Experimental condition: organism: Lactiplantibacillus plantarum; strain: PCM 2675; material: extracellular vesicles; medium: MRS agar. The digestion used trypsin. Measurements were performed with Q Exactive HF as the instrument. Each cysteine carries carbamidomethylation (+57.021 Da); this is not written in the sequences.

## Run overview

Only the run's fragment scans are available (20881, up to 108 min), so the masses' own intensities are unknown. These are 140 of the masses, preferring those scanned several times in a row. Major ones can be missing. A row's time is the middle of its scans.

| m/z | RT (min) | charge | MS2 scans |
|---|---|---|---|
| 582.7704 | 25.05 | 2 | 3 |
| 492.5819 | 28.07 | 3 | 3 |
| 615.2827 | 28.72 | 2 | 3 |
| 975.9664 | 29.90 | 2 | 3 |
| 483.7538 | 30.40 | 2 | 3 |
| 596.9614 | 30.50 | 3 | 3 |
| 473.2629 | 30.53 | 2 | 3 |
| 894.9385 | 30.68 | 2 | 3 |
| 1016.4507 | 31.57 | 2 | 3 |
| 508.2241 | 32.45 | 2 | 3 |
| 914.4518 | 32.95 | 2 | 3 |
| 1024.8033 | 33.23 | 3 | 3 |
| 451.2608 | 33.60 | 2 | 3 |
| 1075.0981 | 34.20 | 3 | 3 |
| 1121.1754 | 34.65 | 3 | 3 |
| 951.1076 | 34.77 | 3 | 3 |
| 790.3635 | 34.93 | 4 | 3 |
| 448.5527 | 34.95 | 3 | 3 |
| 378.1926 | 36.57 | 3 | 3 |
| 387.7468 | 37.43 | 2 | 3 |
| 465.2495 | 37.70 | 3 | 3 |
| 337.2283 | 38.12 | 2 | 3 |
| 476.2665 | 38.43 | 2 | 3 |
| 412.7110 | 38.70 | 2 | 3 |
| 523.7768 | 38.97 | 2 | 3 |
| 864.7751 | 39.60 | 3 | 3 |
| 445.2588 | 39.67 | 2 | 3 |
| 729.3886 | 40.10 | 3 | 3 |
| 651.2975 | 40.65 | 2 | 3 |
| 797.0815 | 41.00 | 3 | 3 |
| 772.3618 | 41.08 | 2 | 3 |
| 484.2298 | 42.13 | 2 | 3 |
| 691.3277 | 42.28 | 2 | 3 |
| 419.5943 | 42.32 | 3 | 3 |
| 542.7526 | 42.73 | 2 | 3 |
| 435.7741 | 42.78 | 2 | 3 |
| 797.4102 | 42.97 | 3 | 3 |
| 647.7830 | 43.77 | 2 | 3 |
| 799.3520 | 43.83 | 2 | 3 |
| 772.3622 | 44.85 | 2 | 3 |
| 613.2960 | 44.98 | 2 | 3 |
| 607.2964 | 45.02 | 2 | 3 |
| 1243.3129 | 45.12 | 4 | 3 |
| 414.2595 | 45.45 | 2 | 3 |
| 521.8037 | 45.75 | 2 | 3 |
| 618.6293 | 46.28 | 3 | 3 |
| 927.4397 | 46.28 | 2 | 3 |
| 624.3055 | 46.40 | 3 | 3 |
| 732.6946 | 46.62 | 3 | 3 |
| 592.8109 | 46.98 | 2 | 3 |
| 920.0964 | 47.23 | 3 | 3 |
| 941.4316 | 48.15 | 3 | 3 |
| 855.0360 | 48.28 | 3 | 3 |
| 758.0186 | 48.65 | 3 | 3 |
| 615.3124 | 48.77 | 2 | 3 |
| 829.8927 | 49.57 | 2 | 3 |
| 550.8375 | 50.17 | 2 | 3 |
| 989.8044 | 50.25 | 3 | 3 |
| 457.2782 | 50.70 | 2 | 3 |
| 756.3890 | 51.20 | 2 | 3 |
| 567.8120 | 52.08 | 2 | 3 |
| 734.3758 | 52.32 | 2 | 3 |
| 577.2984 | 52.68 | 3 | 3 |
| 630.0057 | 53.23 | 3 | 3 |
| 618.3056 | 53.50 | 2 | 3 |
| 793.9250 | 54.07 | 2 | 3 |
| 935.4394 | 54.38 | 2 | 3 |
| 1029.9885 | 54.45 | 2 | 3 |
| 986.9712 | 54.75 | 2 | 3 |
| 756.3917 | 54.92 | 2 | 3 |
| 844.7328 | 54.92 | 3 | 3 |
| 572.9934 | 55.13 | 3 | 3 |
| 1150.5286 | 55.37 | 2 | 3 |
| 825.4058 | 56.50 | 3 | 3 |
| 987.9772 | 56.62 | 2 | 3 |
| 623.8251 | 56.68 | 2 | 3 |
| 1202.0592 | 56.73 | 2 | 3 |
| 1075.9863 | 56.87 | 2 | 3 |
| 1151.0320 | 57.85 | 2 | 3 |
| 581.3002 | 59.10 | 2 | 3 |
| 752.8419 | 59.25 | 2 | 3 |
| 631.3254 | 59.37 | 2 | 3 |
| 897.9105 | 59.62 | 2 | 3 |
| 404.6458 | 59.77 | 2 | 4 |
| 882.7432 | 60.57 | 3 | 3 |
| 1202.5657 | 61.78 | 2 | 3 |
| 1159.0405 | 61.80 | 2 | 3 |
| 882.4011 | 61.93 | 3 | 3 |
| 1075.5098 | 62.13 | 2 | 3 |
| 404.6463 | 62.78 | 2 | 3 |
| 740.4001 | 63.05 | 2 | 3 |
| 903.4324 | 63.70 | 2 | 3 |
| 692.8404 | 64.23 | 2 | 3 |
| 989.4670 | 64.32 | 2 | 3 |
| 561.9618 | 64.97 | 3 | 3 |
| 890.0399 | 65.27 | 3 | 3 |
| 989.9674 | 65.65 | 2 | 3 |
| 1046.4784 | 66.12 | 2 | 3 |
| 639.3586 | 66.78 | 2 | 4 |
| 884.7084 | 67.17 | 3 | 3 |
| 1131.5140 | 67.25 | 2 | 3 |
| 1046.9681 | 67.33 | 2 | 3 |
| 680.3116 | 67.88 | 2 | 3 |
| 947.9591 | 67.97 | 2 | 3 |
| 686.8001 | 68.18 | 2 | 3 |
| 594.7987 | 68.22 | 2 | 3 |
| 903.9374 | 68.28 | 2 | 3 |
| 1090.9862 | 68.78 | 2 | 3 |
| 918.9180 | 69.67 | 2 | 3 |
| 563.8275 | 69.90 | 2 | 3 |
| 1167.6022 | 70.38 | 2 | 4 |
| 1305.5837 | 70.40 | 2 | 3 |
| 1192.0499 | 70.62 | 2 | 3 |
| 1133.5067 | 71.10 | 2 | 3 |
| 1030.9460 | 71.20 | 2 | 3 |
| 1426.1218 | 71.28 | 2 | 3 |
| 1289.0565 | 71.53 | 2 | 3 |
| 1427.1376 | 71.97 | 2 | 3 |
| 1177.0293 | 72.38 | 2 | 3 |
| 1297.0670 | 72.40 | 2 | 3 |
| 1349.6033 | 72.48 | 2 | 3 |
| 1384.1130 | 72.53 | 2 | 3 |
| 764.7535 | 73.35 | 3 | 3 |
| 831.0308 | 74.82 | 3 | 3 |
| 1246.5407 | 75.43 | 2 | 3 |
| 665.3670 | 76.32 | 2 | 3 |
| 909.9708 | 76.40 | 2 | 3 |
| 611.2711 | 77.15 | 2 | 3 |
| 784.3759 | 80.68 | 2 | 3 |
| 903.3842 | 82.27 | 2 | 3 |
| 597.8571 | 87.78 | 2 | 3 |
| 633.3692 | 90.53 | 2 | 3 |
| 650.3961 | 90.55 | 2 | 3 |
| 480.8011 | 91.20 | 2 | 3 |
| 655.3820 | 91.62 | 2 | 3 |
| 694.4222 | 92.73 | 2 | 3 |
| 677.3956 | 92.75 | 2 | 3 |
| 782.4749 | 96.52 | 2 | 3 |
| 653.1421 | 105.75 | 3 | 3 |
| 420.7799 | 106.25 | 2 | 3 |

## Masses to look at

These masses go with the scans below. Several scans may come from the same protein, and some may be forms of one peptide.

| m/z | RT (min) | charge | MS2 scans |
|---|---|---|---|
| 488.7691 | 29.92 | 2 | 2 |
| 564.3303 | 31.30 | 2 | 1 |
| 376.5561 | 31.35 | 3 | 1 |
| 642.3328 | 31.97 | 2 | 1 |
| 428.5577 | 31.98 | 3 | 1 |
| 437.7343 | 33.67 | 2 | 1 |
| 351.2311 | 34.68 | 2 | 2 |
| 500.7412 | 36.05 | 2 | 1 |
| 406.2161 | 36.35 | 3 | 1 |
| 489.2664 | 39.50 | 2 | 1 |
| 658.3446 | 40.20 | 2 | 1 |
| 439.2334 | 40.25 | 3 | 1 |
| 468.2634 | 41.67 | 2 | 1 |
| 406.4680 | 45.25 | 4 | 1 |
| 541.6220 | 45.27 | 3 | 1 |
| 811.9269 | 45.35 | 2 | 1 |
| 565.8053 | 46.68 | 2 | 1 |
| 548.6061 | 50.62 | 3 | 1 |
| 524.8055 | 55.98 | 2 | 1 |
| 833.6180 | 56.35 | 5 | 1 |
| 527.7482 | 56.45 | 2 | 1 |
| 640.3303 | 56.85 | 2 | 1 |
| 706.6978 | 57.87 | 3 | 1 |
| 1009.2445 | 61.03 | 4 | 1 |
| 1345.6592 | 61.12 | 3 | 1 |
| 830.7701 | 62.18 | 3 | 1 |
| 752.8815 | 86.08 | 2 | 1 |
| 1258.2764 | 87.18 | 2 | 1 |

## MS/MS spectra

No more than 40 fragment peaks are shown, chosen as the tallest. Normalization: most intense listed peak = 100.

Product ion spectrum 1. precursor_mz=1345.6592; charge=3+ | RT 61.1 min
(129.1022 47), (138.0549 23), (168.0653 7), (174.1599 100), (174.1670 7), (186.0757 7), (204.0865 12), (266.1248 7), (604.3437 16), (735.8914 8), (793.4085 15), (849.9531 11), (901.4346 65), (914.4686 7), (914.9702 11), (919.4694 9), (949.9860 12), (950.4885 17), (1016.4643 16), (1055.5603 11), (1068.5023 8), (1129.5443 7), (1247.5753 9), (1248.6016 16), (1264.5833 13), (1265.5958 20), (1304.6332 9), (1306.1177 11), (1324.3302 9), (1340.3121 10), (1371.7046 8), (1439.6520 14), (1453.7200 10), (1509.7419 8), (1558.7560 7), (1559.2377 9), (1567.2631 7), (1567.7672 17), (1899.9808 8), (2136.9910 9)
Putative peptide: HQKPTNVNPQGGIVDIEAPIDASNVM(ox)YLDPSTNEPTR at M+1 (confidence 0.90)
Source protein: Large ribosomal subunit protein uL24 (rplX, Q88XX5, Lactiplantibacillus plantarum)
Peak labels:
266.1248 → b2
735.8914 → b14++
793.4085 → b15++
849.9531 → b16++
901.4346 → y8
914.4686 → b17++
914.9702 → b17++ isotope
919.4694 → b8
949.9860 → b18++
950.4885 → b18++ isotope
1016.4643 → y9
1068.5023 → y19++
1129.5443 → y10
1371.7046 → b13
1439.6520 → y12
1509.7419 → b28++
1558.7560 → b29-NH3++
1567.2631 → b29++
1567.7672 → b15-H2O

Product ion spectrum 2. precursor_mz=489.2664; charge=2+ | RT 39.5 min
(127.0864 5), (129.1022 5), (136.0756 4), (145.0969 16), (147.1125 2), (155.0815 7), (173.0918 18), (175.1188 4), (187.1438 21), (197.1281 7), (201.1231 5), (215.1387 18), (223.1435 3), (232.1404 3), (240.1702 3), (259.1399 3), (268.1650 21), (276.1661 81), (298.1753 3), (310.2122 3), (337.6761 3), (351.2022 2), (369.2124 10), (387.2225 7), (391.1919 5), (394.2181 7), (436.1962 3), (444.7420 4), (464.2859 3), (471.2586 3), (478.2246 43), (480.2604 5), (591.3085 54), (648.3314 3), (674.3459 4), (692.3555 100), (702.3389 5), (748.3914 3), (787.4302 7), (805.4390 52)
Putative peptide: ATLTLSDTR (confidence 0.99)
Source protein: Lipoprotein (JH395_03090, A0A0G9FCE5, Lactiplantibacillus plantarum)
Peak labels:
145.0969 → a2
155.0815 → b2-H2O
173.0918 → b2
175.1188 → y1
187.1438 → TL-CO internal
197.1281 → TL-H2O internal
201.1231 → LS internal
215.1387 → TL internal
259.1399 → y2-NH3
268.1650 → b3-H2O
276.1661 → y2
337.6761 → y6-H2O++
369.2124 → b4-H2O
387.2225 → b4
391.1919 → y3
394.2181 → y7-H2O++
444.7420 → y8-H2O++
478.2246 → y4
480.2604 → p-H2O++
591.3085 → y5
674.3459 → y6-H2O
692.3555 → y6
787.4302 → y7-H2O
805.4390 → y7

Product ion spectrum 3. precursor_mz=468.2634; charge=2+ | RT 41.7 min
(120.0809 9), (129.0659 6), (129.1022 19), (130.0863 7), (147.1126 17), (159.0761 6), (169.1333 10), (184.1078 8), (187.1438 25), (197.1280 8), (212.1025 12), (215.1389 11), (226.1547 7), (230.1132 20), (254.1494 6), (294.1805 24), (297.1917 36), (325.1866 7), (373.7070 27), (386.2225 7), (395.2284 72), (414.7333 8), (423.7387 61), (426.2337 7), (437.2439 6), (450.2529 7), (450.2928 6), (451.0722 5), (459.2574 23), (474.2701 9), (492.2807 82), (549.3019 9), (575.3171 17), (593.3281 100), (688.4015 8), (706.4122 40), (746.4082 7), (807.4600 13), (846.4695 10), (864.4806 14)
Putative peptide: AGTLTPTFK (confidence 0.99)
Source protein: Lipoprotein (JH395_03090, A0A0G9FCE5, Lactiplantibacillus plantarum)
Peak labels:
120.0809 → imm. F
129.0659 → b2
129.1022 → y1-H2O
130.0863 → y1-NH3
147.1126 → y1
159.0761 → GT internal
187.1438 → TL-CO internal
197.1280 → TL-H2O internal
212.1025 → b3-H2O
215.1389 → TL internal
230.1132 → b3
294.1805 → y2
325.1866 → b4-H2O
395.2284 → y3
423.7387 → y8-H2O++
426.2337 → b5-H2O
459.2574 → p-H2O++
474.2701 → y4-H2O
492.2807 → y4
575.3171 → y5-H2O
593.3281 → y5
688.4015 → y6-H2O
706.4122 → y6
807.4600 → y7
846.4695 → y8-H2O
864.4806 → y8

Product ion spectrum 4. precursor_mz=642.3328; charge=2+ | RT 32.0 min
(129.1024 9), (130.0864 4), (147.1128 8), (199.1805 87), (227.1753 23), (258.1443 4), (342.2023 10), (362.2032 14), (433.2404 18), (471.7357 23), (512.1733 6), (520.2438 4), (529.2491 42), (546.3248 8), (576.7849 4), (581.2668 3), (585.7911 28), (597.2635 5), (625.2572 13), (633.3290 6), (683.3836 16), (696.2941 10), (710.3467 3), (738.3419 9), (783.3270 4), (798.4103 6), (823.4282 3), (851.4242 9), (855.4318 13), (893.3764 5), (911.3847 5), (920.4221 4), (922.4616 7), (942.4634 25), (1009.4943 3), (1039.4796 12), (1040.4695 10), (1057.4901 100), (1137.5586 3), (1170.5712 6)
Putative peptide: LIDSGDHIASQK (confidence 0.99)
Source protein: ABC-type amino acid transport/signaltransduction system periplasmic component/domain (JH395_02185, A0A165B795, Lactiplantibacillus plantarum)
Peak labels:
129.1024 → y1-H2O
130.0864 → y1-NH3
147.1128 → y1
199.1805 → a2
227.1753 → b2
258.1443 → y2-NH3
342.2023 → b3
362.2032 → y3
433.2404 → y4
471.7357 → y9++
520.2438 → y10-H2O++
529.2491 → y10++
546.3248 → y5
576.7849 → y11-H2O++
585.7911 → y11++
633.3290 → p-H2O++
683.3836 → y6
710.3467 → a7
738.3419 → b7
798.4103 → y7
823.4282 → a8
851.4242 → b8
855.4318 → y8
922.4616 → b9
942.4634 → y9
1009.4943 → b10
1039.4796 → y10-H2O
1040.4695 → y10-NH3
1057.4901 → y10
1137.5586 → b11
1170.5712 → y11

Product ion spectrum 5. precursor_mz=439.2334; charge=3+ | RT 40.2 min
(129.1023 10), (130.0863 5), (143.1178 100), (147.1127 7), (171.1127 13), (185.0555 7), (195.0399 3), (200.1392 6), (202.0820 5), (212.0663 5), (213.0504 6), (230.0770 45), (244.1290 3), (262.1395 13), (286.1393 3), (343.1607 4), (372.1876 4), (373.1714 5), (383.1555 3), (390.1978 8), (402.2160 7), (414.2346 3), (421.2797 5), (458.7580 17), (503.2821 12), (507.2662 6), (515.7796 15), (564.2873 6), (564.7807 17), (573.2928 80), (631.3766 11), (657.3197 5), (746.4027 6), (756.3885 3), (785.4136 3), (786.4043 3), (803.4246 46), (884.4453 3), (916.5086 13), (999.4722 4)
Putative peptide: GIDNLGDKLQDK (confidence 0.99)
Source protein: Uncharacterized protein (NAB2_2701, A0AAP1JKW3, Lactiplantibacillus plantarum)
Peak labels:
129.1023 → y1-H2O
130.0863 → y1-NH3
143.1178 → a2
147.1127 → y1
171.1127 → b2
202.0820 → DN-CO internal
230.0770 → DN internal
244.1290 → y2-H2O
262.1395 → y2
286.1393 → b3
343.1607 → IDN internal
372.1876 → y3-H2O
373.1714 → y3-NH3
383.1555 → b4-NH3
390.1978 → y3
402.2160 → y7++
414.2346 → LGDK internal
458.7580 → y8++
503.2821 → y4
507.2662 → y9-NH3++
515.7796 → y9++
564.2873 → y10-H2O++
564.7807 → y10-NH3++
573.2928 → y10++
631.3766 → y5
746.4027 → y6
785.4136 → y7-H2O
786.4043 → y7-NH3
803.4246 → y7
916.5086 → y8

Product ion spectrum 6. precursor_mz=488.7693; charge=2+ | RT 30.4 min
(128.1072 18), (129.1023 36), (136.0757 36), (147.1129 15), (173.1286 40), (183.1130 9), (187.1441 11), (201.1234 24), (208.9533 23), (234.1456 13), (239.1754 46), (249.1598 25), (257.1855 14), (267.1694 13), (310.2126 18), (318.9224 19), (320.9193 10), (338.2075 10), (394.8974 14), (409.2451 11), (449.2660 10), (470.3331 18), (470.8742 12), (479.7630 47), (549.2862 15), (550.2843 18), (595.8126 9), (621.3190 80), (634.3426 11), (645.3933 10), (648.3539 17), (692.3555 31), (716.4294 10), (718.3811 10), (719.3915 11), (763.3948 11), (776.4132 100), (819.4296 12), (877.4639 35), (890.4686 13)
Putative peptide: VTGAVSEVSK (confidence 0.99)
Source protein: Cell surface protein (JH395_11775, A0A0G9FFB0, Lactiplantibacillus plantarum)
Peak labels:
129.1023 → y1-H2O
147.1129 → y1
173.1286 → a2
183.1130 → b2-H2O
201.1234 → b2
234.1456 → y2
479.7630 → p-H2O++
549.2862 → y5
648.3539 → y6
719.3915 → y7
776.4132 → y8
877.4639 → y9

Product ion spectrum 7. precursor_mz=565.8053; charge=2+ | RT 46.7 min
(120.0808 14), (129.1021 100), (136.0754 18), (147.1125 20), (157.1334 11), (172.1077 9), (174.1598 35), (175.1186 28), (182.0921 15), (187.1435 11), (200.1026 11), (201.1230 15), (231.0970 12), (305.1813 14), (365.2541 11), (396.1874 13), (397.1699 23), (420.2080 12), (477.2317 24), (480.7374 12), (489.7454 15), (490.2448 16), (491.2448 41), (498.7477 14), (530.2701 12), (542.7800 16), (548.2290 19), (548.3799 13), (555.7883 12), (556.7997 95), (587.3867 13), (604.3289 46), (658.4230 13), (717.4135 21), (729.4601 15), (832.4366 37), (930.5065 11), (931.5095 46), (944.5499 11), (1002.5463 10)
Putative peptide: QAVDLIADSAK (confidence 0.99)
Source protein: Trigger factor (tig, Q88VE1, Lactiplantibacillus plantarum)
Peak labels:
129.1021 → y1-H2O
147.1125 → y1
172.1077 → a2
182.0921 → b2-H2O
200.1026 → b2
201.1230 → y2-NH3
305.1813 → y3
396.1874 → b4-H2O
397.1699 → b4-NH3
420.2080 → y4
491.2448 → y5
556.7997 → p-H2O++
604.3289 → y6
717.4135 → y7
832.4366 → y8
931.5095 → y9
1002.5463 → y10

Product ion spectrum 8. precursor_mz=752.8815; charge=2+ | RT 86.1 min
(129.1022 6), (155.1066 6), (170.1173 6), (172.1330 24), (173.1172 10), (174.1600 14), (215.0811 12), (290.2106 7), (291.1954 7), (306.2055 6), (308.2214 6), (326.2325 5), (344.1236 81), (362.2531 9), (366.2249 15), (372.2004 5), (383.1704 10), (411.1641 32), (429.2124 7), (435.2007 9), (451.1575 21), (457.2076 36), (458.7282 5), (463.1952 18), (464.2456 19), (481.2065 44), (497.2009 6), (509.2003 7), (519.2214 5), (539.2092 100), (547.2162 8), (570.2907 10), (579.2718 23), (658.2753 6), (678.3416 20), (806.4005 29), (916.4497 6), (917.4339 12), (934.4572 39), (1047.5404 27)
Putative peptide: no reliable match

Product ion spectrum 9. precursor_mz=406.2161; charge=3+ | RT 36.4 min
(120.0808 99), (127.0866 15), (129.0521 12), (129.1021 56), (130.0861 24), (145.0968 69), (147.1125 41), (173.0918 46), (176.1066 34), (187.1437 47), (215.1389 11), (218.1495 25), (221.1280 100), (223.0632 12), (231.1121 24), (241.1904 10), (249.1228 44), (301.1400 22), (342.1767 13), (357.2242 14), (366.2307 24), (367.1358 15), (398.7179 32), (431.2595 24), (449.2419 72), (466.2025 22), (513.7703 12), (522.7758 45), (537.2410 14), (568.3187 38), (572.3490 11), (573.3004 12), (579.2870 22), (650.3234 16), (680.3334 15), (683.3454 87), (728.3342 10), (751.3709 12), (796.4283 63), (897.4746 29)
Putative peptide: ATFTIDHNVAK (confidence 0.99)
Source protein: Lipoprotein (JH395_03090, A0A0G9FCE5, Lactiplantibacillus plantarum)
Peak labels:
120.0808 → imm. F
129.1021 → y1-H2O
130.0861 → y1-NH3
145.0968 → a2
147.1125 → y1
173.0918 → b2
187.1437 → TI-CO internal
215.1389 → TI internal
218.1495 → y2
221.1280 → TF-CO internal
231.1121 → TF-H2O internal
249.1228 → TF internal
342.1767 → y6++
367.1358 → DHN internal
398.7179 → y7++
431.2595 → y4
449.2419 → y8++
466.2025 → DHNV internal
513.7703 → y9-H2O++
522.7758 → y9++
568.3187 → y5
573.3004 → y10++
683.3454 → y6
796.4283 → y7
897.4746 → y8

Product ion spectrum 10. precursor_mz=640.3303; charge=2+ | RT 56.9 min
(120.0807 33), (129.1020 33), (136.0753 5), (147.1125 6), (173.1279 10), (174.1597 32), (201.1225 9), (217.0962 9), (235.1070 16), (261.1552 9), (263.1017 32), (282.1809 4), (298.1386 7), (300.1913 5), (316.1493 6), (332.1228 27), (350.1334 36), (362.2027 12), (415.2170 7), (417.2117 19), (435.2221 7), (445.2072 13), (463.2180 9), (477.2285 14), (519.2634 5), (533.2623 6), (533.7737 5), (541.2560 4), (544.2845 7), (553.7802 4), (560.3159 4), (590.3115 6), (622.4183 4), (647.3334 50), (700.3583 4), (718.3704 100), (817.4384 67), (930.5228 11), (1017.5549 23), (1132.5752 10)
Putative peptide: FDSLVAGLDTNK (confidence 0.99)
Source protein: ABC-type amino acid transport/signaltransduction system periplasmic component/domain (JH395_02185, A0A165B795, Lactiplantibacillus plantarum)
Peak labels:
120.0807 → imm. F
129.1020 → y1-H2O
147.1125 → y1
173.1279 → SL-CO internal
201.1225 → SL internal
235.1070 → a2
261.1552 → y2
263.1017 → b2
282.1809 → SLV-H2O internal
298.1386 → DSL-H2O internal
300.1913 → SLV internal
316.1493 → DSL internal
332.1228 → b3-H2O
350.1334 → b3
362.2027 → y3
415.2170 → DSLV internal
435.2221 → a4
445.2072 → b4-H2O
463.2180 → b4
477.2285 → y4
590.3115 → y5
647.3334 → y6
700.3583 → y7-H2O
718.3704 → y7
817.4384 → y8
930.5228 → y9
1017.5549 → y10
1132.5752 → y11

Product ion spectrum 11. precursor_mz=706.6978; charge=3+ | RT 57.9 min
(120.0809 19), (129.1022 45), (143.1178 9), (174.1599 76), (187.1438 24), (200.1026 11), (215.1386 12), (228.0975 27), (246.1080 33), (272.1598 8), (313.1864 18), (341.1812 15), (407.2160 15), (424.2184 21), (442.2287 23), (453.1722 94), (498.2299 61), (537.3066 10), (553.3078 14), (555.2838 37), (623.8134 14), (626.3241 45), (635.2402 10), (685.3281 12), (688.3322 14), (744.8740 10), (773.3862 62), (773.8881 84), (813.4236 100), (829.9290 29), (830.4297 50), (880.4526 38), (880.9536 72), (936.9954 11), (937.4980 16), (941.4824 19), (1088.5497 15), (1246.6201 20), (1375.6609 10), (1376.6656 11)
Putative peptide: SGTLTIGLEGTFQPYSYRK (confidence 0.99)
Source protein: ABC-type amino acid transport/signaltransduction system periplasmic component/domain (JH395_02185, A0A165B795, Lactiplantibacillus plantarum)
Peak labels:
120.0809 → imm. F
129.1022 → y1-H2O
187.1438 → TL-CO internal
215.1386 → TL internal
228.0975 → b3-H2O
246.1080 → b3
272.1598 → GTL internal
341.1812 → b4-H2O
407.2160 → y6++
442.2287 → b5-H2O
553.3078 → y4
623.8134 → y10++
688.3322 → y11++
744.8740 → y12++
773.3862 → y13++
773.8881 → y13++ isotope
813.4236 → y6
829.9290 → y14++
830.4297 → y14++ isotope
880.4526 → y15++
880.9536 → y15++ isotope
936.9954 → y16++
937.4980 → y16++ isotope
941.4824 → y7
1088.5497 → y8
1246.6201 → y10
1375.6609 → y11
1376.6656 → y11 isotope

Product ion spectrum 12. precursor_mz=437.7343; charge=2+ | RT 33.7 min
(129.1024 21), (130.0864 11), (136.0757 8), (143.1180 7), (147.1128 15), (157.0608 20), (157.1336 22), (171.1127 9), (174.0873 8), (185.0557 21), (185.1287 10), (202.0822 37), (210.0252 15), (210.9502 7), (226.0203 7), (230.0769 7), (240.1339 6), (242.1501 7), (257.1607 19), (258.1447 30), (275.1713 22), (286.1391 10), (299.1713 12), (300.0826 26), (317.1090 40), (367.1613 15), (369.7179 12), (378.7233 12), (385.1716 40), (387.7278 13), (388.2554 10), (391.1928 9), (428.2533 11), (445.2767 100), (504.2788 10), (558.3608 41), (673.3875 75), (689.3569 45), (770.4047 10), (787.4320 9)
Putative peptide: SNDLGLQK (confidence 0.99)
Source protein: ABC-type amino acid transport/signaltransduction system periplasmic component/domain (JH395_02185, A0A165B795, Lactiplantibacillus plantarum)
Peak labels:
129.1024 → y1-H2O
130.0864 → y1-NH3
143.1180 → LG-CO internal
147.1128 → y1
171.1127 → LG internal
174.0873 → a2
185.0557 → b2-NH3
202.0822 → b2
230.0769 → ND internal
242.1501 → LQ internal
257.1607 → y2-H2O
258.1447 → y2-NH3
275.1713 → y2
286.1391 → DLG internal
299.1713 → GLQ internal
300.0826 → b3-NH3
317.1090 → b3
388.2554 → y3
428.2533 → y4-NH3
445.2767 → y4
558.3608 → y5
673.3875 → y6
770.4047 → y7-NH3
787.4320 → y7

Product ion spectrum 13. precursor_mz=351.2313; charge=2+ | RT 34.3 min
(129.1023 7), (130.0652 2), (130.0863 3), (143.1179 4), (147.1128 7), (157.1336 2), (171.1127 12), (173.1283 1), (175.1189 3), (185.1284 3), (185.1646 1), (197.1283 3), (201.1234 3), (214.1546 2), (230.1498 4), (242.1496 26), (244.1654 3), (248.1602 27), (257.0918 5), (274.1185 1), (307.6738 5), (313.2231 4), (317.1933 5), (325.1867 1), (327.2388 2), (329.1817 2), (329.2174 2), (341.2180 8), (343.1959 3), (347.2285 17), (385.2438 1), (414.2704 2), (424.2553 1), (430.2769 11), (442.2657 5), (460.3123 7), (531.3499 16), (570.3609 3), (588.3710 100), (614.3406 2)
Putative peptide: IGAIVTK (confidence 0.98)
Source protein: ABC-type amino acid transport/signaltransduction system periplasmic component/domain (JH395_02185, A0A165B795, Lactiplantibacillus plantarum)
Peak labels:
129.1023 → y1-H2O
130.0863 → y1-NH3
143.1179 → a2
147.1128 → y1
157.1336 → AI-CO internal
171.1127 → b2
173.1283 → VT-CO internal
185.1284 → AI internal
201.1234 → VT internal
214.1546 → a3
230.1498 → y2-H2O
242.1496 → b3
248.1602 → y2
329.2174 → y3-H2O
341.2180 → GAIV internal
347.2285 → y3
385.2438 → AIVT internal
460.3123 → y4
531.3499 → y5
570.3609 → y6-H2O
588.3710 → y6

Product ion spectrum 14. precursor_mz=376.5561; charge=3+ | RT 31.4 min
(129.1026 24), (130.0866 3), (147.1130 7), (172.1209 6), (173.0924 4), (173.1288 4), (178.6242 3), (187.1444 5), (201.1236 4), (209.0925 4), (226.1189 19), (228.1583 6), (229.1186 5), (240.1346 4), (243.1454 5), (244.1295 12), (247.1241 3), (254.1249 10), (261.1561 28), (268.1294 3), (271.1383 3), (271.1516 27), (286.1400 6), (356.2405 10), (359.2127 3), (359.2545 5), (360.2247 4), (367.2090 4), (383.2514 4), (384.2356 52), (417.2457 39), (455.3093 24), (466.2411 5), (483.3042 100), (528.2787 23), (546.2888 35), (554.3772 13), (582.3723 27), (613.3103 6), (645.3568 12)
Putative peptide: NRIVVEGVNK (confidence 0.99)
Source protein: Large ribosomal subunit protein uL24 (rplX, Q88XX5, Lactiplantibacillus plantarum)
Peak labels:
129.1026 → y1-H2O
130.0866 → y1-NH3
147.1130 → y1
201.1236 → VE-CO internal
229.1186 → VE internal
243.1454 → y2-H2O
244.1295 → y2-NH3
254.1249 → b2-NH3
261.1561 → y2
268.1294 → VEG-H2O internal
271.1383 → GVN internal
271.1516 → b2
286.1400 → VEG internal
356.2405 → a3
360.2247 → y3
367.2090 → b3-NH3
384.2356 → b3
417.2457 → y4
455.3093 → a4
483.3042 → b4
528.2787 → y5-H2O
546.2888 → y5
554.3772 → a5
582.3723 → b5
645.3568 → y6

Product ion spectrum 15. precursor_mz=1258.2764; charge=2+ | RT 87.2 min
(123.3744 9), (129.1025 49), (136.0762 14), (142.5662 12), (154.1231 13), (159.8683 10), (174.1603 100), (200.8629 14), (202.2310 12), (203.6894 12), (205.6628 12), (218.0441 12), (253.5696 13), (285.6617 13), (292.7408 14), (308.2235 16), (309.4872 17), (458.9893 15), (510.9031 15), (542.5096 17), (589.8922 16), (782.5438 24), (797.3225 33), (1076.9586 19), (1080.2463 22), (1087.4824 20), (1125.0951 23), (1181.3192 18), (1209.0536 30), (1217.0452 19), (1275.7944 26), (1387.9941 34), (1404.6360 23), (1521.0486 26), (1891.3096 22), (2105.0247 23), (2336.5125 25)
Putative peptide: unidentified

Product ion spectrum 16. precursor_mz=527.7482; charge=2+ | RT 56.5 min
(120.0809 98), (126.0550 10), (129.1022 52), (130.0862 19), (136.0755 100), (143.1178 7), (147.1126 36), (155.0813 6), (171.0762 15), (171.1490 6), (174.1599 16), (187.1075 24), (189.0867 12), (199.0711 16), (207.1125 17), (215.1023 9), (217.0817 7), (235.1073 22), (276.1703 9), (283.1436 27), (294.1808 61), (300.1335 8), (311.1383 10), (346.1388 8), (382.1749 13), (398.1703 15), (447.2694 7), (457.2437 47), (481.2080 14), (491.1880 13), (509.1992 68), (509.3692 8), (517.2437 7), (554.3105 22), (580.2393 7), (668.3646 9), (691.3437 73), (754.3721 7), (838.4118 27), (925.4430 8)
Putative peptide: ESFYAYFK (confidence 0.95)
Source protein: ABC-type amino acid transport/signaltransduction system periplasmic component/domain (JH395_02185, A0A165B795, Lactiplantibacillus plantarum)
Peak labels:
120.0809 → imm. F
129.1022 → y1-H2O
130.0862 → y1-NH3
136.0755 → imm. Y
147.1126 → y1
189.0867 → a2
199.0711 → b2-H2O
207.1125 → SF-CO internal
217.0817 → b2
235.1073 → SF internal
276.1703 → y2-H2O
283.1436 → FY-CO internal
294.1808 → y2
311.1383 → FY internal
346.1388 → b3-H2O
382.1749 → FYA internal
398.1703 → SFY internal
457.2437 → y3
509.1992 → b4-H2O
580.2393 → b5-H2O
691.3437 → y5
838.4118 → y6
925.4430 → y7

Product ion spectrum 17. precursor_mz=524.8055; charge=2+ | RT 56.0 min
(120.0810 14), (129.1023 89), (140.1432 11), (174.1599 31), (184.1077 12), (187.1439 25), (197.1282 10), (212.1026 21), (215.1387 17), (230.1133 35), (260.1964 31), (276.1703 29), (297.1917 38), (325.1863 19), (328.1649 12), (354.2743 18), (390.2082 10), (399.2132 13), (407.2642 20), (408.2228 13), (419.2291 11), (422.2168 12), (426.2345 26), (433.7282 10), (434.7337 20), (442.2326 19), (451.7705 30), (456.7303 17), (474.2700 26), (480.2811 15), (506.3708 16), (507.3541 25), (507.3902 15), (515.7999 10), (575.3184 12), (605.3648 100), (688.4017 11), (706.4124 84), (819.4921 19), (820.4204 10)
Relative to scan 3, this peptide measures about 113.08 Da heavier. The peaks in common include that scan's b3. Moved by the same mass: scan 3's y1 to 260.1964 (y2 here), y2 to 407.2642 (y3 here), y4 to 605.3648 (y5 here), y5 to 706.4124 (y6 here), y6 to 819.4921 (y7 here).
Putative peptide: AGTLTPTFKL (confidence 0.99)
Source protein: Lipoprotein (JH395_03090, A0A0G9FCE5, Lactiplantibacillus plantarum)
Peak labels:
120.0810 → imm. F
187.1439 → TL-CO internal
197.1282 → TL-H2O internal
212.1026 → b3-H2O
215.1387 → TL internal
230.1133 → b3
260.1964 → y2
276.1703 → FK internal
325.1863 → b4-H2O
407.2642 → y3
426.2345 → b5-H2O
451.7705 → y8-H2O++
474.2700 → PTFK internal
480.2811 → y9-H2O++
515.7999 → p-H2O++
605.3648 → y5
688.4017 → y6-H2O
706.4124 → y6
819.4921 → y7

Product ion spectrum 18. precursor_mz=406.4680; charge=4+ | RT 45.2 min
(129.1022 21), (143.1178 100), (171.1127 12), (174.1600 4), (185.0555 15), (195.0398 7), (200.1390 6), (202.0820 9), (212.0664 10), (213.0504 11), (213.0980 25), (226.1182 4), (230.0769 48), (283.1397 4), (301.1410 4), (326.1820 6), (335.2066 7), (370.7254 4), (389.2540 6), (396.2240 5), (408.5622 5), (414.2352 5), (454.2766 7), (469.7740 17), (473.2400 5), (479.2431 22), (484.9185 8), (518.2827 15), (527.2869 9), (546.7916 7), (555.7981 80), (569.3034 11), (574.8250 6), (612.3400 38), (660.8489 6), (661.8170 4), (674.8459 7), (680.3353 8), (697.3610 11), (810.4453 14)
Relative to scan 5, this peptide measures about 307.16 Da heavier. Shared peaks include scan 5's b2. Shifted by that mass, divided by the ion's charge: that scan's y1 to 454.2766 (y4 here), y2 to 569.3034 (y5 here), y3 to 697.3610 (y6 here), y4 to 810.4453 (y7 here), y7++ to 555.7981 (y10++ here).
Putative peptide: GIDNLGDKLQDKLHG (confidence 0.99)
Source protein: Uncharacterized protein (NAB2_2701, A0AAP1JKW3, Lactiplantibacillus plantarum)
Peak labels:
143.1178 → a2
171.1127 → b2
202.0820 → DN-CO internal
213.0980 → y2
230.0769 → DN internal
326.1820 → y3
408.5622 → y11+++
414.2352 → LGDK internal
454.2766 → y4
469.7740 → y8++
484.9185 → y13+++
518.2827 → y9-H2O++
527.2869 → y9++
546.7916 → y10-H2O++
555.7981 → y10++
569.3034 → y5
612.3400 → y11++
660.8489 → y12-NH3++
680.3353 → y6-NH3
697.3610 → y6
810.4453 → y7

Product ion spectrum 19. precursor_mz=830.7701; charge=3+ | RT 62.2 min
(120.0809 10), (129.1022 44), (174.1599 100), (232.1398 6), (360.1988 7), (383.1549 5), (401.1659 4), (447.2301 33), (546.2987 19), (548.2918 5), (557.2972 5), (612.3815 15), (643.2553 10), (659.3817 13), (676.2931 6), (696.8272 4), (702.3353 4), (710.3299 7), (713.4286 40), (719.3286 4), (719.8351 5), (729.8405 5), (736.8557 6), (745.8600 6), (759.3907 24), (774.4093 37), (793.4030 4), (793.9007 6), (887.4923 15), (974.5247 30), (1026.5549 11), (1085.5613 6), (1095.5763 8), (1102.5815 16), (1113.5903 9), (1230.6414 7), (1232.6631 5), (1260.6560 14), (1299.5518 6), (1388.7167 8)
Putative peptide: RLGATITPTDSFQQSIDLVSQGR (confidence 0.99)
Source protein: ABC-type amino acid transport/signaltransduction system periplasmic component/domain (JH395_02185, A0A165B795, Lactiplantibacillus plantarum)
Peak labels:
120.0809 → imm. F
232.1398 → y2
360.1988 → y3
401.1659 → PTDS internal
447.2301 → y4
546.2987 → y5
548.2918 → b11-H2O++
557.2972 → b11++
612.3815 → b6
659.3817 → y6
676.2931 → PTDSFQ internal
713.4286 → b7
774.4093 → y7
793.4030 → b15-H2O++
793.9007 → b15-H2O++ isotope
887.4923 → y8
974.5247 → y9
1026.5549 → b10
1085.5613 → y10-NH3
1095.5763 → b11-H2O
1102.5815 → y10
1113.5903 → b11
1230.6414 → y11
1232.6631 → a12
1260.6560 → b12
1388.7167 → b13

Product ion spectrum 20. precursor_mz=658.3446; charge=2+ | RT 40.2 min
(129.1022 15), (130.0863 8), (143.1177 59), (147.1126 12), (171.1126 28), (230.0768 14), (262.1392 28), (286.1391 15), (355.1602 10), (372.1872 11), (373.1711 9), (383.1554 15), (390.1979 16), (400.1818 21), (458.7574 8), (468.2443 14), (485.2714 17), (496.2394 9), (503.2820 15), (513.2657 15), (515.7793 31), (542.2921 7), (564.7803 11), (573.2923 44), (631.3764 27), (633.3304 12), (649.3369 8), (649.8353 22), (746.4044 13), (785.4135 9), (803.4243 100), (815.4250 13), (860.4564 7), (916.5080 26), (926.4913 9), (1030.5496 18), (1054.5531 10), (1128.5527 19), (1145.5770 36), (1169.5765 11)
Same neutral mass as scan 5, at another charge and at about the same time. Shared peaks include scan 5's y4, y5, y6, y7, y8, y8++, y9++ and y10++.
Putative peptide: GIDNLGDKLQDK (confidence 0.99)
Source protein: Uncharacterized protein (NAB2_2701, A0AAP1JKW3, Lactiplantibacillus plantarum)
Peak labels:
129.1022 → y1-H2O
130.0863 → y1-NH3
143.1177 → a2
147.1126 → y1
171.1126 → b2
230.0768 → DN internal
262.1392 → y2
286.1391 → b3
372.1872 → y3-H2O
373.1711 → y3-NH3
383.1554 → b4-NH3
390.1979 → y3
400.1818 → b4
458.7574 → y8++
485.2714 → y4-H2O
496.2394 → b5-NH3
503.2820 → y4
513.2657 → b5
515.7793 → y9++
564.7803 → y10-NH3++
573.2923 → y10++
631.3764 → y5
649.3369 → p-H2O++
649.8353 → p-NH3++
746.4044 → y6
785.4135 → y7-H2O
803.4243 → y7
916.5080 → y8
926.4913 → b9
1030.5496 → y9
1054.5531 → b10
1128.5527 → y10-NH3
1145.5770 → y10
1169.5765 → b11

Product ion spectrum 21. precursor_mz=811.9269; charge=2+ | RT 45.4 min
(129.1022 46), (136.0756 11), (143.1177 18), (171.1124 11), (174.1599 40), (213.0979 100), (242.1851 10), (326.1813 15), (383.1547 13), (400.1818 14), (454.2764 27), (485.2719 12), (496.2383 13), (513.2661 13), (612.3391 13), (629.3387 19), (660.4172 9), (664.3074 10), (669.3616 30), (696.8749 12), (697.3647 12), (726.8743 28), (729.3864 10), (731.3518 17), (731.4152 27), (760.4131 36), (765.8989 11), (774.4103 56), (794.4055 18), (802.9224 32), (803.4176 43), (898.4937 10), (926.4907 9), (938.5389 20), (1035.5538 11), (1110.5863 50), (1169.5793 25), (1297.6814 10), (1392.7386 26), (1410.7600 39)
Same neutral mass as scan 18, in a different charge state and at about the same time. The peaks in common include scan 18's b2, y2, y3, y4, y6 and y11++.
Putative peptide: GIDNLGDKLQDKLHG (confidence 0.99)
Source protein: Uncharacterized protein (NAB2_2701, A0AAP1JKW3, Lactiplantibacillus plantarum)
Peak labels:
143.1177 → a2
171.1124 → b2
213.0979 → y2
242.1851 → KL internal
326.1813 → y3
383.1547 → b4-NH3
400.1818 → b4
454.2764 → y4
485.2719 → a5
496.2383 → b5-NH3
513.2661 → b5
612.3391 → y11++
669.3616 → y12++
696.8749 → b13-H2O++
697.3647 → y6
726.8743 → y13++
765.8989 → b14-NH3++
774.4103 → b14++
802.9224 → p-H2O++
803.4176 → p-NH3++
898.4937 → a9
926.4907 → b9
938.5389 → y8
1035.5538 → y9-H2O
1110.5863 → y10
1169.5793 → b11
1297.6814 → b12
1392.7386 → b13-H2O
1410.7600 → b13

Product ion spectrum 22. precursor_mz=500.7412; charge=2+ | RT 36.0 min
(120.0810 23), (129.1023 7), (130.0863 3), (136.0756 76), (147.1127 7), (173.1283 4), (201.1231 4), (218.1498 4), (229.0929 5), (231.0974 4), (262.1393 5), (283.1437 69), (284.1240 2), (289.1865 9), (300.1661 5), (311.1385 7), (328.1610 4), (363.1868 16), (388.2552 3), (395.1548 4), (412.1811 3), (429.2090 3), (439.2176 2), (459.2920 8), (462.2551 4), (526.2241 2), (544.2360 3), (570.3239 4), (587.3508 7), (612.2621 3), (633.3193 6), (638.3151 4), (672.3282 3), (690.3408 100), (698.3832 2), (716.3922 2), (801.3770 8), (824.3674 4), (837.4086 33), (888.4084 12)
Putative peptide: YFGGNVTDK (confidence 0.99)
Source protein: ABC-type amino acid transport/signaltransduction system periplasmic component/domain (JH395_02185, A0A165B795, Lactiplantibacillus plantarum)
Peak labels:
120.0810 → imm. F
129.1023 → y1-H2O
130.0863 → y1-NH3
136.0756 → imm. Y
147.1127 → y1
173.1283 → VT-CO internal
201.1231 → VT internal
229.0929 → GGN internal
262.1393 → y2
283.1437 → a2
311.1385 → b2
328.1610 → GGNV internal
363.1868 → y3
462.2551 → y4
633.3193 → y6
672.3282 → y7-H2O
690.3408 → y7
837.4086 → y8

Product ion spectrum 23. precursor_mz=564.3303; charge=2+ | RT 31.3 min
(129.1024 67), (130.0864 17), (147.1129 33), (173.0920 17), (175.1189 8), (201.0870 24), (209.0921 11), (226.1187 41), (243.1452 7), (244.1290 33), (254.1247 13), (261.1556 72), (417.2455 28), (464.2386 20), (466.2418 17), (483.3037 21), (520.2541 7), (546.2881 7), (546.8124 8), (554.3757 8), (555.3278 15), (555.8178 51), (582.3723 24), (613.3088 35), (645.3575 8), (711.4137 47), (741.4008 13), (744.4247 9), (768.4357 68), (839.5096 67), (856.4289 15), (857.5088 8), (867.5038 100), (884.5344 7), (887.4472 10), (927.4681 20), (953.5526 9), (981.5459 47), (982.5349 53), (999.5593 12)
The same neutral mass as scan 14, in a different charge state and at about the same time. The peaks in common include scan 14's b4, b5, y1, y2, y4, y5 and y6.
Putative peptide: NRIVVEGVNK (confidence 0.99)
Source protein: Large ribosomal subunit protein uL24 (rplX, Q88XX5, Lactiplantibacillus plantarum)
Peak labels:
129.1024 → y1-H2O
130.0864 → y1-NH3
147.1129 → y1
243.1452 → y2-H2O
244.1290 → y2-NH3
254.1247 → b2-NH3
261.1556 → y2
417.2455 → y4
483.3037 → b4
546.2881 → y5
554.3757 → a5
555.3278 → p-H2O++
555.8178 → p-NH3++
582.3723 → b5
645.3575 → y6
711.4137 → b6
744.4247 → y7
768.4357 → b7
839.5096 → a8
857.5088 → y8
867.5038 → b8
953.5526 → a9
981.5459 → b9
Likely also present: AEADKFYQR [z=2] - y1 175.1189, b2 201.0870, y3 466.2418, y4 613.3088, y5 741.4008, y6 856.4289, y7 927.4681

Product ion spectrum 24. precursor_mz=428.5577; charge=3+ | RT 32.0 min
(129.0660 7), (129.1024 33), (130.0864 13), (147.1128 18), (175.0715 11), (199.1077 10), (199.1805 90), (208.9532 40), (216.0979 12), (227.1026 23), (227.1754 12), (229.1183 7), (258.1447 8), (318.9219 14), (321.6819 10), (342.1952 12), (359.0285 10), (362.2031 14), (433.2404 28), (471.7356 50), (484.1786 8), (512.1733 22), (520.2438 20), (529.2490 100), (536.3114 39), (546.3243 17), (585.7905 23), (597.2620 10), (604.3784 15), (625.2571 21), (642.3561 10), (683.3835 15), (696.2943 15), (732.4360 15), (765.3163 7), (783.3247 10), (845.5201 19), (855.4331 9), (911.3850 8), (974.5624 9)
Same neutral mass as scan 4, in a different charge state and at about the same time. Recurring here: scan 4's y3, y4, y5, y6, y8, y9++, y10++ and y11++.
Putative peptide: LIDSGDHIASQK (confidence 0.99)
Source protein: ABC-type amino acid transport/signaltransduction system periplasmic component/domain (JH395_02185, A0A165B795, Lactiplantibacillus plantarum)
Peak labels:
129.1024 → y1-H2O
130.0864 → y1-NH3
147.1128 → y1
199.1805 → a2
216.0979 → SQ internal
227.1754 → b2
229.1183 → ID internal
258.1447 → y2-NH3
342.1952 → y6++
362.2031 → y3
433.2404 → y4
471.7356 → y9++
520.2438 → y10-H2O++
529.2490 → y10++
546.3243 → y5
585.7905 → y11++
683.3835 → y6
855.4331 → y8

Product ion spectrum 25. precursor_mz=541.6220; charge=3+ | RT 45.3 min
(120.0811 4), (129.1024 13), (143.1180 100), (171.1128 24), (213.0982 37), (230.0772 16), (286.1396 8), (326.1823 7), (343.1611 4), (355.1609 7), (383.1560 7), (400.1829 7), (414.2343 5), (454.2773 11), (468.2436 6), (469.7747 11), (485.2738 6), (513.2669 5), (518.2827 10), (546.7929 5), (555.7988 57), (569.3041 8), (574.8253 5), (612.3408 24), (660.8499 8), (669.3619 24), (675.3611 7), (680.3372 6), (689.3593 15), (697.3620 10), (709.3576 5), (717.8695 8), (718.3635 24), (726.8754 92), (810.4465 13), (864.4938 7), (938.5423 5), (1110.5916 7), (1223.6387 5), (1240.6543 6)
The same neutral mass as scan 18, at another charge and at about the same time. The peaks in common include that scan's y3, y4, y5, y6, y7, y8++, y10++ and y11++.
Putative peptide: GIDNLGDKLQDKLHG (confidence 0.99)
Source protein: Uncharacterized protein (NAB2_2701, A0AAP1JKW3, Lactiplantibacillus plantarum)
Peak labels:
143.1180 → a2
171.1128 → b2
213.0982 → y2
230.0772 → DN internal
286.1396 → b3
326.1823 → y3
343.1611 → IDN internal
383.1560 → b4-NH3
400.1829 → b4
414.2343 → LGDK internal
454.2773 → y4
469.7747 → y8++
485.2738 → a5
513.2669 → b5
518.2827 → y9-H2O++
546.7929 → y10-H2O++
555.7988 → y10++
569.3041 → y5
612.3408 → y11++
660.8499 → y12-NH3++
669.3619 → y12++
680.3372 → y6-NH3
697.3620 → y6
717.8695 → y13-H2O++
718.3635 → y13-NH3++
726.8754 → y13++
810.4465 → y7
938.5423 → y8
1110.5916 → y10

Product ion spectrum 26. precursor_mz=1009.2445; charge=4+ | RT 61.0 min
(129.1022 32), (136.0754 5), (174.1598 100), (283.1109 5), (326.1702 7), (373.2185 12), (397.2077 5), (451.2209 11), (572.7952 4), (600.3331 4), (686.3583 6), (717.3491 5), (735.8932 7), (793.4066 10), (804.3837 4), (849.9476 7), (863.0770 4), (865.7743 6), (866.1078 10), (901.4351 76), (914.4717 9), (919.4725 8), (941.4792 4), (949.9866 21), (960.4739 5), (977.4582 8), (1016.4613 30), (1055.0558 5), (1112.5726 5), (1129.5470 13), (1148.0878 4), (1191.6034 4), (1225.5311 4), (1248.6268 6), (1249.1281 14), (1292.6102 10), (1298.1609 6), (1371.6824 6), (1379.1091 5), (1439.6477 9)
Putative peptide: HQKPTNVNPQGGIVDIEAPIDASNVM(ox)YLDPSTNEPTR (confidence 0.99)
Source protein: Large ribosomal subunit protein uL24 (rplX, Q88XX5, Lactiplantibacillus plantarum)
Peak labels:
136.0754 → imm. Y
326.1702 → PID internal
373.2185 → y3
397.2077 → APID internal
451.2209 → y8++
572.7952 → b10++
686.3583 → b13++
717.3491 → y6
735.8932 → b14++
793.4066 → b15++
804.3837 → y7
849.9476 → b16++
865.7743 → b25+++
866.1078 → b25+++ isotope
901.4351 → y8
914.4717 → b17++
919.4725 → b8
941.4792 → b18-NH3++
949.9866 → b18++
1016.4613 → y9
1055.0558 → b20++
1112.5726 → b21++
1129.5470 → y10
1148.0878 → b22++
1191.6034 → b23++
1248.6268 → b24++
1249.1281 → b24++ isotope
1292.6102 → y11
1298.1609 → b25++
1371.6824 → b26++
1439.6477 → y12

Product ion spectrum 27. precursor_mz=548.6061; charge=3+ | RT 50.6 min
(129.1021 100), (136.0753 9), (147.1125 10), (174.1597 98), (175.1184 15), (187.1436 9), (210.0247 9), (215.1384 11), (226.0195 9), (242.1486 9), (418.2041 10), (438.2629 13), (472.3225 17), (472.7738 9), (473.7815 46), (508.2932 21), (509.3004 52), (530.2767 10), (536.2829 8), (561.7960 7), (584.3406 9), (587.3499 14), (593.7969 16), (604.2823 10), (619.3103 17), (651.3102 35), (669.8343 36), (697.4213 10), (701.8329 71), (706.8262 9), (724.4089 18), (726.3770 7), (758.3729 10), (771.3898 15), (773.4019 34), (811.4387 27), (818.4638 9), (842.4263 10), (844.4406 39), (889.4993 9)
Putative peptide: GALTDDM(ox)LSHDIAIR (confidence 0.99)
Source protein: Trigger factor (tig, Q88VE1, Lactiplantibacillus plantarum)
Peak labels:
175.1184 → y1
242.1486 → b3
472.3225 → y4
536.2829 → y9++
561.7960 → y10-CH4SO++
587.3499 → y5
593.7969 → y10++
619.3103 → y11-CH4SO++
651.3102 → y11++
669.8343 → y12-CH4SO++
701.8329 → y12++
724.4089 → y6
726.3770 → y13-CH4SO++
758.3729 → y13++
811.4387 → y7

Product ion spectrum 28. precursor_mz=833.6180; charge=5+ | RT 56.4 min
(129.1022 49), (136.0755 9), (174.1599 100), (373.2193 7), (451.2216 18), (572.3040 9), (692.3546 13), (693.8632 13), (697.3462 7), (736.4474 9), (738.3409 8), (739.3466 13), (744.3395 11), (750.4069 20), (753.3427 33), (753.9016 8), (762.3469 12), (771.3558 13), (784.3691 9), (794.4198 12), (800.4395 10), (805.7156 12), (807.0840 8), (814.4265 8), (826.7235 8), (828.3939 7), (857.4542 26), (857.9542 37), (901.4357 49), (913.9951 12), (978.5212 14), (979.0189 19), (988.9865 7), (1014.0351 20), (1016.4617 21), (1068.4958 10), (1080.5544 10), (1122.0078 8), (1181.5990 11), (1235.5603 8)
Putative peptide: KHQKPTNVNPQGGIVDIEAPIDASNVM(ox)YLDPSTNEPTR at M+2 (confidence 0.60); something unlisted (confidence 0.40)
Source protein: Large ribosomal subunit protein uL24 (rplX, Q88XX5, Lactiplantibacillus plantarum), if the peptide is right
Peak labels:
136.0755 → imm. Y
373.2193 → y3
451.2216 → y8++
693.8632 → b13++
750.4069 → b14++
857.4542 → b16++
857.9542 → b16++ isotope
901.4357 → y8
913.9951 → b17++
978.5212 → b18++
979.0189 → b18++ isotope
1014.0351 → b19++
1016.4617 → y9
1068.4958 → y19++

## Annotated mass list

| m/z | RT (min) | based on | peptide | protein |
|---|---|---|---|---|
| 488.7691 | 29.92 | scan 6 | VTGAVSEVSK | Cell surface protein (A0A0G9FFB0) |
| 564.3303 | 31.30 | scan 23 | NRIVVEGVNK | rplX |
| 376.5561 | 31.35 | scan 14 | NRIVVEGVNK | rplX |
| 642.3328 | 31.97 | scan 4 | LIDSGDHIASQK | ABC-type amino acid transport/signaltransduction system periplasmic component/domain (A0A165B795) |
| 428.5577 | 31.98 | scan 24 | LIDSGDHIASQK | ABC-type amino acid transport/signaltransduction system periplasmic component/domain (A0A165B795) |
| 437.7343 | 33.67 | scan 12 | SNDLGLQK | ABC-type amino acid transport/signaltransduction system periplasmic component/domain (A0A165B795) |
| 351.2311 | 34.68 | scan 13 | IGAIVTK | ABC-type amino acid transport/signaltransduction system periplasmic component/domain (A0A165B795) |
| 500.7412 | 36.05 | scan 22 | YFGGNVTDK | ABC-type amino acid transport/signaltransduction system periplasmic component/domain (A0A165B795) |
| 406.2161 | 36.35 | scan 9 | ATFTIDHNVAK | Lipoprotein (A0A0G9FCE5) |
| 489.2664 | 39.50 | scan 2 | ATLTLSDTR | Lipoprotein (A0A0G9FCE5) |
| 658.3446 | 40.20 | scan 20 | GIDNLGDKLQDK | Uncharacterized protein (A0AAP1JKW3) |
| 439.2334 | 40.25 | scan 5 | GIDNLGDKLQDK | Uncharacterized protein (A0AAP1JKW3) |
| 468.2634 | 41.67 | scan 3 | AGTLTPTFK | Lipoprotein (A0A0G9FCE5) |
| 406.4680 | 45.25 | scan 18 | GIDNLGDKLQDKLHG | Uncharacterized protein (A0AAP1JKW3) |
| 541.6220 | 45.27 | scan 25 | GIDNLGDKLQDKLHG | Uncharacterized protein (A0AAP1JKW3) |
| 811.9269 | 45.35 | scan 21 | GIDNLGDKLQDKLHG | Uncharacterized protein (A0AAP1JKW3) |
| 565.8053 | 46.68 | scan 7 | QAVDLIADSAK | tig |
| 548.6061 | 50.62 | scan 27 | GALTDDM(ox)LSHDIAIR | tig |
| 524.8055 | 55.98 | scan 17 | AGTLTPTFKL | Lipoprotein (A0A0G9FCE5) |
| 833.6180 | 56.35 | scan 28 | KHQKPTNVNPQGGIVDIEAPIDASNVM(ox)YLDPSTNEPTR at M+2 (uncertain) | rplX, if the peptide is right |
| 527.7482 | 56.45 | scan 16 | ESFYAYFK | ABC-type amino acid transport/signaltransduction system periplasmic component/domain (A0A165B795) |
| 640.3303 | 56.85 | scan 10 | FDSLVAGLDTNK | ABC-type amino acid transport/signaltransduction system periplasmic component/domain (A0A165B795) |
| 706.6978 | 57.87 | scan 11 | SGTLTIGLEGTFQPYSYRK | ABC-type amino acid transport/signaltransduction system periplasmic component/domain (A0A165B795) |
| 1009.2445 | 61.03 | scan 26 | HQKPTNVNPQGGIVDIEAPIDASNVM(ox)YLDPSTNEPTR | rplX |
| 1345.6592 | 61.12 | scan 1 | HQKPTNVNPQGGIVDIEAPIDASNVM(ox)YLDPSTNEPTR at M+1 | rplX |
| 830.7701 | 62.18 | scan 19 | RLGATITPTDSFQQSIDLVSQGR | ABC-type amino acid transport/signaltransduction system periplasmic component/domain (A0A165B795) |
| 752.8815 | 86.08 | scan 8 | unknown | - |
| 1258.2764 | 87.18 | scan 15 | unknown | - |

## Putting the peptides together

- Scans 1, 14, 23 and 26: 2 peptides of Large ribosomal subunit protein uL24 (rplX, Q88XX5, Lactiplantibacillus plantarum). These scans cover residues 31-40 and 44-80 of its 103 residues. Scan 28 may belong here too.
- Scans 2, 3, 9 and 17: 4 peptides of Lipoprotein (JH395_03090, A0A0G9FCE5, Lactiplantibacillus plantarum). These scans cover residues 84-103 and 146-155 of its 157 residues.
- Scans 4, 10, 11, 12, 13, 16, 19, 22 and 24: 8 peptides of ABC-type amino acid transport/signaltransduction system periplasmic component/domain (JH395_02185, A0A165B795, Lactiplantibacillus plantarum). These scans cover residues 34-60, 90-101, 165-187, 196-203, 212-230 and 259-267 of its 267 residues.
- Scans 5, 18, 20, 21 and 25: 2 peptides of Uncharacterized protein (NAB2_2701, A0AAP1JKW3, Lactiplantibacillus plantarum). These scans cover residues 30-44 of its 44 residues.
- Scans 7 and 27: 2 peptides of Trigger factor (tig, Q88VE1, Lactiplantibacillus plantarum). These scans cover residues 400-425 of its 440 residues.